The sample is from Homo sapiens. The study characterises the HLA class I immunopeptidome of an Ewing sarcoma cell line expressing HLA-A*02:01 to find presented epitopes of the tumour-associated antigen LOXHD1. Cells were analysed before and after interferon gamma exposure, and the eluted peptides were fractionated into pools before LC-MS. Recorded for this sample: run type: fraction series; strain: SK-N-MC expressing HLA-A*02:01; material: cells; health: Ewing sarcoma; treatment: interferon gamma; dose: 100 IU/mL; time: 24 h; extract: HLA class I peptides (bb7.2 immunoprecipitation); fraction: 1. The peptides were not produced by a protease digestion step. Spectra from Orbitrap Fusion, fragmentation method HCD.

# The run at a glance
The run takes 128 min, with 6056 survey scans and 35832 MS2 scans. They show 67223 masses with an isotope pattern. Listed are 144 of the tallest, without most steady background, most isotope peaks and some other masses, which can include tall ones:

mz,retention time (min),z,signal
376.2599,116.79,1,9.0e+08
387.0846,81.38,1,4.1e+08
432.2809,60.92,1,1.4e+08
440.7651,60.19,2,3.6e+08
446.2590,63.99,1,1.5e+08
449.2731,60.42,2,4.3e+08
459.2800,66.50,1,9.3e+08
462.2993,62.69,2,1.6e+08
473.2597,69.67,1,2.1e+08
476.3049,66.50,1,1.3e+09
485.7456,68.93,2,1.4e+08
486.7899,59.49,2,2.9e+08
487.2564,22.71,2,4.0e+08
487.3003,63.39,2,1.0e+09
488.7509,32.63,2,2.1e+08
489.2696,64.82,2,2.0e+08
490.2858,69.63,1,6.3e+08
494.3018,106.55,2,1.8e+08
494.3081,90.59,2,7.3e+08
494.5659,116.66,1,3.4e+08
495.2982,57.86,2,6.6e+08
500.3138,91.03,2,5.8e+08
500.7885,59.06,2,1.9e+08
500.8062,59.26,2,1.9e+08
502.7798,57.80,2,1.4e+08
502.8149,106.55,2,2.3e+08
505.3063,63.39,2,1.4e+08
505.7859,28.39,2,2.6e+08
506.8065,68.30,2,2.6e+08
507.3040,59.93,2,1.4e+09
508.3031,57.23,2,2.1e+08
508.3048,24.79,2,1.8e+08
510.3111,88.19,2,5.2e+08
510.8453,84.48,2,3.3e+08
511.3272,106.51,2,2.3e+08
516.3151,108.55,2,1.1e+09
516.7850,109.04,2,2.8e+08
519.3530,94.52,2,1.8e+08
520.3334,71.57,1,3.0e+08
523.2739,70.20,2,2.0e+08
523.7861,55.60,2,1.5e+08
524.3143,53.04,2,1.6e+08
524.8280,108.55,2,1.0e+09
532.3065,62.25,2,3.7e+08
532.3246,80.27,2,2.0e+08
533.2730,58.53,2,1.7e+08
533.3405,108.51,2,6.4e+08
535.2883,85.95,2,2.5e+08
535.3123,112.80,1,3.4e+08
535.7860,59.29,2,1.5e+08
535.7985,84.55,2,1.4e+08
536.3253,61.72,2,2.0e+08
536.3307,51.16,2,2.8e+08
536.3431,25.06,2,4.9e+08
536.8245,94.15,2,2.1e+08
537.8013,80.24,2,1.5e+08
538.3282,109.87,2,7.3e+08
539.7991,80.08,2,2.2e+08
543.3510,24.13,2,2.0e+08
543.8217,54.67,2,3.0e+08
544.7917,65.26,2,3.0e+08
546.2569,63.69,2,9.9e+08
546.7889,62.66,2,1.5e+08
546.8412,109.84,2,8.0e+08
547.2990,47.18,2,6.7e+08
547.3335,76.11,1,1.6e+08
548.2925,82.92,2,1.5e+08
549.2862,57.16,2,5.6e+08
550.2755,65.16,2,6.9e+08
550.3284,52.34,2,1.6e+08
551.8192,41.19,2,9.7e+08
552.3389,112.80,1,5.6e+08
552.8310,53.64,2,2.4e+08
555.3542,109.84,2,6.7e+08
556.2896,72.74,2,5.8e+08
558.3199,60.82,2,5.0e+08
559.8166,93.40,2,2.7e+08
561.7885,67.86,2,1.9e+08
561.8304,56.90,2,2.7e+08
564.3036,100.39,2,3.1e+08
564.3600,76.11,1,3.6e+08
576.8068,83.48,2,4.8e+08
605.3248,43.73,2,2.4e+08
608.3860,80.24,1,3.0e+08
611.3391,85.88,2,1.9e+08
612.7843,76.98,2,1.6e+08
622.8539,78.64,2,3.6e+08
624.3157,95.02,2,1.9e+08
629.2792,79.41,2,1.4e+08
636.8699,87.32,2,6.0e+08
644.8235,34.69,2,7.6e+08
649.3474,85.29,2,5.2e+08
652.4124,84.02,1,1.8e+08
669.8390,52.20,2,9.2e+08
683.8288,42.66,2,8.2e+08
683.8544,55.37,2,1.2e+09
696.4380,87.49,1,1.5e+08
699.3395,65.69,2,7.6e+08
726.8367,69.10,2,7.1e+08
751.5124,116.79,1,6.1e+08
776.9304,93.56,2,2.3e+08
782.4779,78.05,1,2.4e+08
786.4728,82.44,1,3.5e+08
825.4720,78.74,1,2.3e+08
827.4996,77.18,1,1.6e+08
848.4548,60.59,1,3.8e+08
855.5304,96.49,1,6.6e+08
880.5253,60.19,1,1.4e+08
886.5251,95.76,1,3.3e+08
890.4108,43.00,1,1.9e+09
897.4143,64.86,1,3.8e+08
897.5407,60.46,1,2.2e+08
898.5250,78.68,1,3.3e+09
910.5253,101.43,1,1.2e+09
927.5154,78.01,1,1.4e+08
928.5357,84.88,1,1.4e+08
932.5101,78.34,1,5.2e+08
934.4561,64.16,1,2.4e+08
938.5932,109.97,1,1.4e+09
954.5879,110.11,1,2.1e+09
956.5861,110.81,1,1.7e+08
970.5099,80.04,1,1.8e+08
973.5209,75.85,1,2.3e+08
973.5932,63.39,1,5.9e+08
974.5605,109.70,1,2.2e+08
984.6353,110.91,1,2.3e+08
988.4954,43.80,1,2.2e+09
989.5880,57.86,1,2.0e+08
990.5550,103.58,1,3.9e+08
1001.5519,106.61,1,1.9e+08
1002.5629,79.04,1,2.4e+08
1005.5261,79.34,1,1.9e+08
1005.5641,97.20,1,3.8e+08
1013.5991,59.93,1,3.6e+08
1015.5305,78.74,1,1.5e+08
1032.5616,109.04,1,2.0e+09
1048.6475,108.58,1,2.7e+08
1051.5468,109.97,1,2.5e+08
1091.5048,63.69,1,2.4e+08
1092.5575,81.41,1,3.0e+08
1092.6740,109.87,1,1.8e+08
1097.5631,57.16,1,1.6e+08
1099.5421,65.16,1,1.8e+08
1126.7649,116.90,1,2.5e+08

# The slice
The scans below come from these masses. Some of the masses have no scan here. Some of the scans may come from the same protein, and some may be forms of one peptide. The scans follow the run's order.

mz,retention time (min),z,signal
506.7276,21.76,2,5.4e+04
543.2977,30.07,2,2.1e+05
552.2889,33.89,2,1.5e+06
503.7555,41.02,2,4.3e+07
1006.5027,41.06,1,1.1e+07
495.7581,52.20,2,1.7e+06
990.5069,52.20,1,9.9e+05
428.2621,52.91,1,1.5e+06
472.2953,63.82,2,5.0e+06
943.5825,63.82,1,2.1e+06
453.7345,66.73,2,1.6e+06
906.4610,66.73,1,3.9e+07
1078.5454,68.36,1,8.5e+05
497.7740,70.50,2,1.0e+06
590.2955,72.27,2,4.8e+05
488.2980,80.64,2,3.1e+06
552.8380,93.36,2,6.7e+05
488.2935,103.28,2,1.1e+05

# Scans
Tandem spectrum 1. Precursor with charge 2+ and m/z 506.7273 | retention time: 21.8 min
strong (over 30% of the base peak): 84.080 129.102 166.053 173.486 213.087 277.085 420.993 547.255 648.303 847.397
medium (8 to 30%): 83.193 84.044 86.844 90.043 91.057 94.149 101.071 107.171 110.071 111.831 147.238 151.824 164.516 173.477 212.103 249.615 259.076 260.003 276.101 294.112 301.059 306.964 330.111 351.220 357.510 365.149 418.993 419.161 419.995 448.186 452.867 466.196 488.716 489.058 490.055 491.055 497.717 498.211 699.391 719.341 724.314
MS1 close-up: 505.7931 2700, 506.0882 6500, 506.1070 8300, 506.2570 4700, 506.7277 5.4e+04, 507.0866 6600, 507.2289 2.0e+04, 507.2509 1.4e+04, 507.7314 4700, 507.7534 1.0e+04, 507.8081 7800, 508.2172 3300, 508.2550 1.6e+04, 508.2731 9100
Matched peaks:
- 166.053: y1
- 847.397: b8
- 84.080: imm K-NH3
- 547.255: b5
- 277.085: y2-NH3
- 648.303: b6
- 719.341: b7
- 294.112: y2
- 365.149: y3
- 448.186: b4
- 498.211: prec-NH3++
- 101.071: imm Q
- 466.196: y4
- 276.101: y2-H2O
- 419.161: int TCDV
- 497.717: prec-H2O++
- 84.044: imm Q-NH3
Suggested sequence: KTCDVTAQM(ox) - 99%
From: tRNA (32-2'-O)-methyltransferase regulator THADA (THADA, Q6YHU6)

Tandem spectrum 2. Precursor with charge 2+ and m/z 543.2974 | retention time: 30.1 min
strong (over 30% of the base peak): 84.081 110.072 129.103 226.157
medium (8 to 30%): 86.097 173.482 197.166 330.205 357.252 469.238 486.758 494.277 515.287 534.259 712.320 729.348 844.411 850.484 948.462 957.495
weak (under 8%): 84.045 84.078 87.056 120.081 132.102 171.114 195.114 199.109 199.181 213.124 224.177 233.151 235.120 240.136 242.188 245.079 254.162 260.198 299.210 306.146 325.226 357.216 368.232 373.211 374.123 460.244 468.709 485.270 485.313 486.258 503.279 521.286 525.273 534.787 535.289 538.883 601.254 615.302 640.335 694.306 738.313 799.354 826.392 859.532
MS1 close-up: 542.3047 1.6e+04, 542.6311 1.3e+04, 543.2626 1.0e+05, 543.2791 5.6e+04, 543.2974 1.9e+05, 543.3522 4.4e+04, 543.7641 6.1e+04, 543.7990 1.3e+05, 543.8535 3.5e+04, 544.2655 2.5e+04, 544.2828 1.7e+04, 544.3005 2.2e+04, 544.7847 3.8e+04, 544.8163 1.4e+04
Matched peaks:
- 84.081: imm K-NH3
- 86.097: imm L/I
- 844.411: y7
- 729.348: b6
- 957.495: y8
- 712.320: b6-NH3
- 357.252: y3
- 469.238: b4-NH3
- 235.120: b4-NH3++
- 260.198: y2
- 535.289: prec-NH3++ isotope
- 615.302: b5
- 534.787: prec-NH3++
- 87.056: imm N
- 357.216: b3
- 826.392: b7
- 374.123: int DEE
- 242.188: b2
- 84.045: imm E-H2O
- 224.177: b2-H2O
- 486.258: b4
- 132.102: y1
Suggested sequence: KLDEENPKI - 99%
From: AT-rich interactive domain-containing protein 4A (ARID4A, P29374)

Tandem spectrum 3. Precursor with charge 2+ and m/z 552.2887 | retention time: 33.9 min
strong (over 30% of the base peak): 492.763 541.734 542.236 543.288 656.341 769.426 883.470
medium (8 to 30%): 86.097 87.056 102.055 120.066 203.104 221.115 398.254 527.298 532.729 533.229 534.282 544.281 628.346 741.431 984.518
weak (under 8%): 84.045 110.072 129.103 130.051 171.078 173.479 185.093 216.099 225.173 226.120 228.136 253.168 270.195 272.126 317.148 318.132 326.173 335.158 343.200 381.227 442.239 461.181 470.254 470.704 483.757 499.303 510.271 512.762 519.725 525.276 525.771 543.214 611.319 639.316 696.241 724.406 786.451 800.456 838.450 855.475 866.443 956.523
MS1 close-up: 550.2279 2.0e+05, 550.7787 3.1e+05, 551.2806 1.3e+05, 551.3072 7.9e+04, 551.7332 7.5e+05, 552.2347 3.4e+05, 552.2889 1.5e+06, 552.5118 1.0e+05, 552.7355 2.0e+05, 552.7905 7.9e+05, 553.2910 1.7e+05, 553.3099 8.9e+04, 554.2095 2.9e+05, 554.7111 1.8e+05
Matched peaks:
- 543.288: prec-H2O++
- 883.470: b7
- 656.341: b5
- 492.763: b8++
- 769.426: b6
- 527.298: b4
- 628.346: a5
- 86.097: imm L/I
- 120.066: y1
- 221.115: y2
- 741.431: a6
- 102.055: y1-H2O
- 203.104: y2-H2O
- 984.518: b8
- 398.254: b3
- 87.056: imm N
- 499.303: a4
- 855.475: a7
- 84.045: imm E-H2O
- 317.148: y3-H2O
- 216.099: int NT
- 639.316: b5-NH3
- 510.271: b4-NH3
- 956.523: a8
- 270.195: b2
- 318.132: y3-NH3
- 483.757: b8-H2O++
- 866.443: b7-NH3
- 253.168: b2-NH3
- 335.158: y3
- 228.136: int LN
- 381.227: b3-NH3
- 442.239: b7++
Suggested sequence: RLQEELNTT - 99%
From: tRNA (32-2'-O)-methyltransferase regulator THADA (THADA, Q6YHU6)

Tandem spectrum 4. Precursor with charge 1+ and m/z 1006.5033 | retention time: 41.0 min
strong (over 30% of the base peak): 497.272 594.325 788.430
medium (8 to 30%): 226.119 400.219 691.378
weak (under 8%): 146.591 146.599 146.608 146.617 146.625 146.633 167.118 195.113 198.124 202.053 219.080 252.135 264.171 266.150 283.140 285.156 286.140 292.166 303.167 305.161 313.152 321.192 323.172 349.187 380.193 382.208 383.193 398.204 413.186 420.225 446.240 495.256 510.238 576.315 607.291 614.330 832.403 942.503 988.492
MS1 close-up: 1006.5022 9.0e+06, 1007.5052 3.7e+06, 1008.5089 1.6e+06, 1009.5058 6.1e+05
Matched peaks:
- 788.430: y8
- 594.325: y6
- 497.272: y5
- 691.378: y7
- 400.219: y4
- 226.119: int PQ
- 195.113: int PP
- 167.118: int PP-CO
- 413.186: b4
- 349.187: b4-CH4SO
- 285.156: y3-H2O
- 323.172: int PPQ
- 219.080: b2
- 510.238: b5
- 942.503: prec-CH4SO
- 446.240: b5-CH4SO
- 420.225: int PPPQ
- 303.167: y3
- 283.140: int PQG
- 614.330: int PPPPPQ
- 832.403: b8
- 198.124: int PQ-CO
- 292.166: int PPP
- 382.208: y4-H2O
- 380.193: int PPQG
- 252.135: b3-CH4SO
- 607.291: b6
- 988.492: prec-H2O
Suggested sequence: AM(ox)PPPPPQGV - 99%
From: Double-strand-break repair protein rad21 homolog (RAD21, O60216)

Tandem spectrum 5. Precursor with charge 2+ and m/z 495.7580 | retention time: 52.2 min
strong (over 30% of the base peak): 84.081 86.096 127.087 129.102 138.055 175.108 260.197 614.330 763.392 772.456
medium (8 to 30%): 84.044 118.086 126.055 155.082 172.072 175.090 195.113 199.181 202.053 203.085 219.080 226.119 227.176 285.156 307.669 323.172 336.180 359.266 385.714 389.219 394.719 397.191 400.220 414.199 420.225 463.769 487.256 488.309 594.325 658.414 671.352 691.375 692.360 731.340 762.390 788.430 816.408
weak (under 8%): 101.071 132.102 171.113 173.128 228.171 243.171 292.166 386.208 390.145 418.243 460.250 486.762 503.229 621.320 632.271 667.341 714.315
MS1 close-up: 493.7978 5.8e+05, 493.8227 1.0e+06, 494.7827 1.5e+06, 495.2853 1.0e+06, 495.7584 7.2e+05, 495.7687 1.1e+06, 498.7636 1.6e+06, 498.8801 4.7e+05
Compared with scan 4, this peptide measures about 15.99 Da lighter. The peaks in common include that scan's y4, y6, y7 and y8. Shifted by that mass: scan 4's b2 to 203.085, b4 to 397.191, b8 to 816.408.
Matched peaks:
- 175.108: y2
- 788.430: y8
- 175.090: a2
- 594.325: y6
- 203.085: b2
- 118.086: y1
- 691.375: y7
- 285.156: y3-H2O
- 400.220: y4
- 816.408: b8
- 84.044: imm Q-NH3
- 397.191: b4
- 101.071: imm Q
Suggested sequence: AMPPPPPQGV - 99%
From: Double-strand-break repair protein rad21 homolog (RAD21, O60216)
Probably co-isolated: AM(ox)NGIEVKL (2+), giving y1 132.102, b2 219.080, y2 260.197, y3 359.266, b4 390.145, y4 488.309, b5 503.229, b6 632.271, y6 658.414, b7 731.340, y7 772.456

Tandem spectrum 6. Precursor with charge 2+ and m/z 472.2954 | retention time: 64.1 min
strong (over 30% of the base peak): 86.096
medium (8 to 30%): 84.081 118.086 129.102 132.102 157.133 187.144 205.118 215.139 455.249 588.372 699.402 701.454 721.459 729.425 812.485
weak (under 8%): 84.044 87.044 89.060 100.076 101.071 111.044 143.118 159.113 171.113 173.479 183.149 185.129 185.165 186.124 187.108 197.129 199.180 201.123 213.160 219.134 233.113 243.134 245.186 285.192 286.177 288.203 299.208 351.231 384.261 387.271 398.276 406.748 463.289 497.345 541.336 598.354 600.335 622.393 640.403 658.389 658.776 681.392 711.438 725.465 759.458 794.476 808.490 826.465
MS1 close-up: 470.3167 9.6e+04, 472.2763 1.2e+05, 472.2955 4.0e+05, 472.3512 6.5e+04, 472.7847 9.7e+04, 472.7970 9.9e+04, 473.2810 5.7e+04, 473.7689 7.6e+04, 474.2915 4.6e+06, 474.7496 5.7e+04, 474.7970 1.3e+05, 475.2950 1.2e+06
Matched peaks:
- 86.096: imm L/I
- 215.139: a2
- 84.081: imm K-NH3
- 118.086: y1
- 205.118: y2
- 721.459: b7-H2O
- 588.372: y6
- 701.454: y7
- 243.134: b2
- 463.289: prec-H2O++
- 622.393: b6-H2O
- 808.490: b8-H2O
- 351.231: y7++
- 84.044: imm E-H2O
- 398.276: int LGKV
- 187.108: y2-H2O
- 299.208: int LGK
- 100.076: y1-H2O
- 640.403: b6
- 286.177: y3-H2O
- 285.192: int GKV
- 384.261: int GKVV
- 541.336: b5
Suggested sequence: ELLGKVVSV - 99%
From: AT-rich interactive domain-containing protein 4A (ARID4A, P29374)

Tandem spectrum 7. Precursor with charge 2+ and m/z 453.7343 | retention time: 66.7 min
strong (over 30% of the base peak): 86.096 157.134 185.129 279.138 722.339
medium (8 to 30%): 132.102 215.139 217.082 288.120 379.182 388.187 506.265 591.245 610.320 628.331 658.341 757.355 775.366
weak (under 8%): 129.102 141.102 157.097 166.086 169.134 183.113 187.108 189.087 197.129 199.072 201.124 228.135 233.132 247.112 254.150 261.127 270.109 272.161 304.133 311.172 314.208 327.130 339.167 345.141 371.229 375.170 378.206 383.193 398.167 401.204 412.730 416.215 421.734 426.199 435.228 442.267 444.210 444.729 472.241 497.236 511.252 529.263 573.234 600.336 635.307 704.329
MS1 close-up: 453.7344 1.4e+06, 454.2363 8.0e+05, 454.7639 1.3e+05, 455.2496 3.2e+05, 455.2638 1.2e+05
Matched peaks:
- 86.096: imm L/I
- 157.134: a2
- 279.138: y2
- 185.129: b2
- 722.339: y7
- 132.102: y1
- 775.366: b8
- 215.139: y2-CH4SO
- 628.331: b7
- 610.320: b7-H2O
- 506.265: y5
- 217.082: int SE
- 658.341: y7-CH4SO
- 757.355: b8-H2O
- 288.120: int SEA
- 435.228: y4
- 345.141: int SEAG
- 304.133: int GVM(ox)
- 228.135: int AGV
- 511.252: b6-H2O
- 375.170: int AGVM(ox)
- 272.161: b3
- 189.087: int SE-CO
- 444.729: prec-H2O++
- 383.193: b4-H2O
- 157.097: int GV
- 472.241: b5
- 129.102: int GV-CO
- 529.263: b6
- 378.206: y3
- 704.329: y7-H2O
- 421.734: prec-CH4SO++
- 270.109: int SEA-H2O
- 600.336: a7
- 261.127: y2-H2O
- 401.204: b4
- 635.307: y6
- 201.124: int LS
- 442.267: y5-CH4SO
- 247.112: int VM(ox)
- 314.208: y3-CH4SO
- 254.150: b3-H2O
- 183.113: int LS-H2O
- 199.072: int SE-H2O
- 371.229: y4-CH4SO
Suggested sequence: ALSEAGVM(ox)L - 99%
From: Double-strand-break repair protein rad21 homolog (RAD21, O60216)

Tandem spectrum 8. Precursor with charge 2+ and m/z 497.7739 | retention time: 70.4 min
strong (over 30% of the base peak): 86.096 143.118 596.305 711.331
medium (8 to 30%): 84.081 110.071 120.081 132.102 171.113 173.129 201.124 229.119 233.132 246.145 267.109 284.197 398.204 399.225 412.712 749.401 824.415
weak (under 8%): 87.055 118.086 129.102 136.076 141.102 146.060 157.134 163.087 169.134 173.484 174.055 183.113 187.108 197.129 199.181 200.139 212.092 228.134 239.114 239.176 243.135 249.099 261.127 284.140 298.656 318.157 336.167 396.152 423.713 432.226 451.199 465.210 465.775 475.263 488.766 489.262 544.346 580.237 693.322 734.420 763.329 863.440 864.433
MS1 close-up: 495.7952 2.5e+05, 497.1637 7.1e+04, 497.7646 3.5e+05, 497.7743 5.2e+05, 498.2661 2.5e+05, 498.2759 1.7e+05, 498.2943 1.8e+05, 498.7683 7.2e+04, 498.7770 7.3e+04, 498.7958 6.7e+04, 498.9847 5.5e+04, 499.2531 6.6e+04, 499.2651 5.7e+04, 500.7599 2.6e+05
Matched peaks: -
Suggested sequence: no peptide assigned

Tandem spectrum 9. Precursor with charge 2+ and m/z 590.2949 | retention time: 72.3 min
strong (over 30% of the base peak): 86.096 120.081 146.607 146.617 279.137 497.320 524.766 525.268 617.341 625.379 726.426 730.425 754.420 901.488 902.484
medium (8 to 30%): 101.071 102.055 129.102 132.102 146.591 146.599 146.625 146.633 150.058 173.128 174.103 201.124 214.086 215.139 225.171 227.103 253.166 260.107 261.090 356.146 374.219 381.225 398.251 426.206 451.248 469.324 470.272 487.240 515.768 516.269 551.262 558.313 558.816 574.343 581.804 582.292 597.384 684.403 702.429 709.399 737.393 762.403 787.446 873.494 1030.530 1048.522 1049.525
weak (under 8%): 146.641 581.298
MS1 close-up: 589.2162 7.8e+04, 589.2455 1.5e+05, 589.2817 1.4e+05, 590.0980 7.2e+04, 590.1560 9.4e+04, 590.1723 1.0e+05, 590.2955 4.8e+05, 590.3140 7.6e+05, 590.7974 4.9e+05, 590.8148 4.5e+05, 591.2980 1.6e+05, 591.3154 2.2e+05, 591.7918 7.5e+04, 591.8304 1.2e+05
Matched peaks:
- 120.081: imm F
- 86.096: imm L/I
- 730.425: b6
- 617.341: b5
- 470.272: b4
- 1030.530: b9
- 702.429: a6
- 150.058: y1
- 787.446: b7
- 516.269: b9++ isotope
- 101.071: imm Q
- 261.090: y2-NH3
- 515.768: b9++
- 260.107: y2-H2O
- 253.166: b2-NH3
- 102.055: imm E
Suggested sequence: RLAEFLGDQM - 99%
From: DNA polymerase epsilon catalytic subunit A (POLE, Q07864)
Probably co-isolated: RLQVQEFM(ox)L (2+), giving y1 132.102, y2 279.137, b3 398.251, y3 426.206, b4 497.320, b5 625.379, b6 754.420, b7 901.488, b8 1048.522

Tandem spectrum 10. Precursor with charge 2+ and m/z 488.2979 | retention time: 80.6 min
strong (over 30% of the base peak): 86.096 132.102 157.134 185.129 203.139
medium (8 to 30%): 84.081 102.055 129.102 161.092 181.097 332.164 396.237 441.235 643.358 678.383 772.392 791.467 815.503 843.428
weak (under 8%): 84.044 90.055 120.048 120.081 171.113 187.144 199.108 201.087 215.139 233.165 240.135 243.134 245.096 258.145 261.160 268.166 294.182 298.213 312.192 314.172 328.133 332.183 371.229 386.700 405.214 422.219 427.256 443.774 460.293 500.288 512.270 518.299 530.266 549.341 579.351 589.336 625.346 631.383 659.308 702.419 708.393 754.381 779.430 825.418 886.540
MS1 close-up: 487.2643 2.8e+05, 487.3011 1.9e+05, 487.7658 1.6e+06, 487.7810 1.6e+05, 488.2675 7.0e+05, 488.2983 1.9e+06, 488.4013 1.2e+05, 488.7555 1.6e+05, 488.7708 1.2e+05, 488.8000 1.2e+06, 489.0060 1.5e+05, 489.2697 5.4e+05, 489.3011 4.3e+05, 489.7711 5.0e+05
Matched peaks:
- 86.096: imm L/I
- 157.134: a2
- 185.129: b2
- 791.467: y7
- 678.383: y6
- 102.055: imm E
- 161.092: y2
- 84.081: imm K-NH3
- 396.237: y7++
- 815.503: b7
- 702.419: b6
- 518.299: int LEKF
- 84.044: imm E-H2O
- 90.055: y1
- 243.134: int LE
- 886.540: b8
- 549.341: y5
- 298.213: b3
- 215.139: int LE-CO
- 443.774: b8++
- 240.135: int EK-H2O
- 120.081: imm F
- 460.293: int KFLA
- 427.256: b4
- 258.145: int EK
- 405.214: int EKF
- 261.160: int FL
- 233.165: int FL-CO
- 371.229: int LEK
Suggested sequence: ALLEKFLAA - 99%
From: tRNA (32-2'-O)-methyltransferase regulator THADA (THADA, Q6YHU6)
Probably co-isolated: ALM(ox)PTLEAL (2+), giving y1 132.102, y2 203.139, b3 332.164, y3 332.183, b5 530.266, b7 772.392, b8 843.428

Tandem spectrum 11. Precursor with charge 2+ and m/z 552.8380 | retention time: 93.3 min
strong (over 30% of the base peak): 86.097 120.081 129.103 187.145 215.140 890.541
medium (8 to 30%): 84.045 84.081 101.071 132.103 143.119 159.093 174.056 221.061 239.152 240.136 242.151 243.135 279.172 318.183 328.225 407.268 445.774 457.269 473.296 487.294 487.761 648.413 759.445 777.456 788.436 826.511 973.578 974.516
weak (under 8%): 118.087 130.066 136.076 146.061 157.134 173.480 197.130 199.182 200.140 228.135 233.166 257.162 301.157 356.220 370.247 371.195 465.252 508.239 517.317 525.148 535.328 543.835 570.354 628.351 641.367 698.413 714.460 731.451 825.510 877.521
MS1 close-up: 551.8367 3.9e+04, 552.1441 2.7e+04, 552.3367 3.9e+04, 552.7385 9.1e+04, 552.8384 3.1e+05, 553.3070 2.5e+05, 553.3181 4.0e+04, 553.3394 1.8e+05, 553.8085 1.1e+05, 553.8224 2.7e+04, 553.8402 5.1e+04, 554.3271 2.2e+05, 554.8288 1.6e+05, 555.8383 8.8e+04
Matched peaks:
- 187.145: a2
- 86.097: imm L/I
- 215.140: b2
- 120.081: imm F
- 890.541: y7
- 132.103: y1
- 84.081: imm K-NH3
- 777.456: y6
- 243.135: int LE
- 973.578: b8
- 101.071: imm Q
- 826.511: b7
- 487.294: b8++
- 407.268: y3
- 648.413: y5
- 279.172: y2
- 445.774: y7++
- 242.151: int IQ
- 759.445: y6-H2O
- 457.269: b4
- 328.225: b3
- 84.045: imm E-H2O
- 535.328: y4
- 517.317: y4-H2O
- 698.413: b6
- 257.162: int QK
- 570.354: b5
- 543.835: prec-H2O++
- 356.220: int LLE
- 370.247: int IQK
- 197.130: b2-H2O
- 371.195: int EIQ
Suggested sequence: TLLEIQKFL - 99%
From: Chloride channel CLIC-like protein 1 (CLCC1, Q96S66)

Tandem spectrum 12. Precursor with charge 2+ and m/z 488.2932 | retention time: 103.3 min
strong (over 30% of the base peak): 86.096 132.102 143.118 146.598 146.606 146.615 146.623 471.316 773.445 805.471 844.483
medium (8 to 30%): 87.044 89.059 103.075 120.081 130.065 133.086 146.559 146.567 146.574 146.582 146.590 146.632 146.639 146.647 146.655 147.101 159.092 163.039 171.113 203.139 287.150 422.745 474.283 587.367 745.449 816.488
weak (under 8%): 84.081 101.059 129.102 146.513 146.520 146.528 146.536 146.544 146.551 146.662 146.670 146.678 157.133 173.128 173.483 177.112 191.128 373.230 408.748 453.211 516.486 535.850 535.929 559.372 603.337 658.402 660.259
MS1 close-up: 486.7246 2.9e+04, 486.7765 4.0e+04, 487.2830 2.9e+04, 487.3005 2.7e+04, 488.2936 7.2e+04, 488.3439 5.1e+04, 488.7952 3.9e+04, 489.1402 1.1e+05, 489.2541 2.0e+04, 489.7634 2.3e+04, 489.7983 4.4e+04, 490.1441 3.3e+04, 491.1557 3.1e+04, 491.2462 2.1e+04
Matched peaks:
- 86.096: imm L/I
- 844.483: b7
- 132.102: y1
- 773.445: b6
- 805.471: y6
- 143.118: a2
- 203.139: y2
- 816.488: a7
- 474.283: b4
- 120.081: imm F
- 171.113: b2
- 422.745: b7++
- 587.367: b5
- 745.449: a6
- 159.092: imm W
- 658.402: y5
- 603.337: int FRLW
- 559.372: a5
Suggested sequence: GLFRLWAL - 95%
From: DNA polymerase epsilon catalytic subunit A (POLE, Q07864)

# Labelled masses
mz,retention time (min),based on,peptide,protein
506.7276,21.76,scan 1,KTCDVTAQM(ox),THADA
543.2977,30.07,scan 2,KLDEENPKI,ARID4A
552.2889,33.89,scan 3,RLQEELNTT,THADA
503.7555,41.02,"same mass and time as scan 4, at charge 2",AM(ox)PPPPPQGV,RAD21
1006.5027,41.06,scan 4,AM(ox)PPPPPQGV,RAD21
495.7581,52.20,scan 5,AMPPPPPQGV,RAD21
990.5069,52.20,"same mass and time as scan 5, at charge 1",AMPPPPPQGV,RAD21
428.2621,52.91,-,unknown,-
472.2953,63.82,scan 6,ELLGKVVSV,ARID4A
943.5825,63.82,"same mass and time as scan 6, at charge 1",ELLGKVVSV,ARID4A
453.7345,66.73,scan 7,ALSEAGVM(ox)L,RAD21
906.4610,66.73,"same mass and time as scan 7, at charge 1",ALSEAGVM(ox)L,RAD21
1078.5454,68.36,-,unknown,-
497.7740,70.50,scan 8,unknown,-
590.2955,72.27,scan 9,RLAEFLGDQM,POLE
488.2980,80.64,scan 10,ALLEKFLAA,THADA
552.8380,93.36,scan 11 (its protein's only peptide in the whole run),TLLEIQKFL,CLCC1 (rests on one peptide)
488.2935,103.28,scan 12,GLFRLWAL,POLE

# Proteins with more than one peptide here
- Scans 1, 3 and 10: 3 peptides of tRNA (32-2'-O)-methyltransferase regulator THADA (THADA, Q6YHU6). These scans cover residues 121-129, 1040-1048 and 1563-1571 of its 1953 residues.
- Scans 2 and 6: 2 peptides of AT-rich interactive domain-containing protein 4A (ARID4A, P29374). These scans cover residues 173-181 and 731-739 of its 1257 residues.
- Scans 4, 5 and 7: 2 peptides of Double-strand-break repair protein rad21 homolog (RAD21, O60216). These scans cover residues 247-255 and 467-476 of its 631 residues.
- Scans 9 and 12: 2 peptides of DNA polymerase epsilon catalytic subunit A (POLE, Q07864). These scans cover residues 1059-1068 and 1343-1350 of its 2286 residues.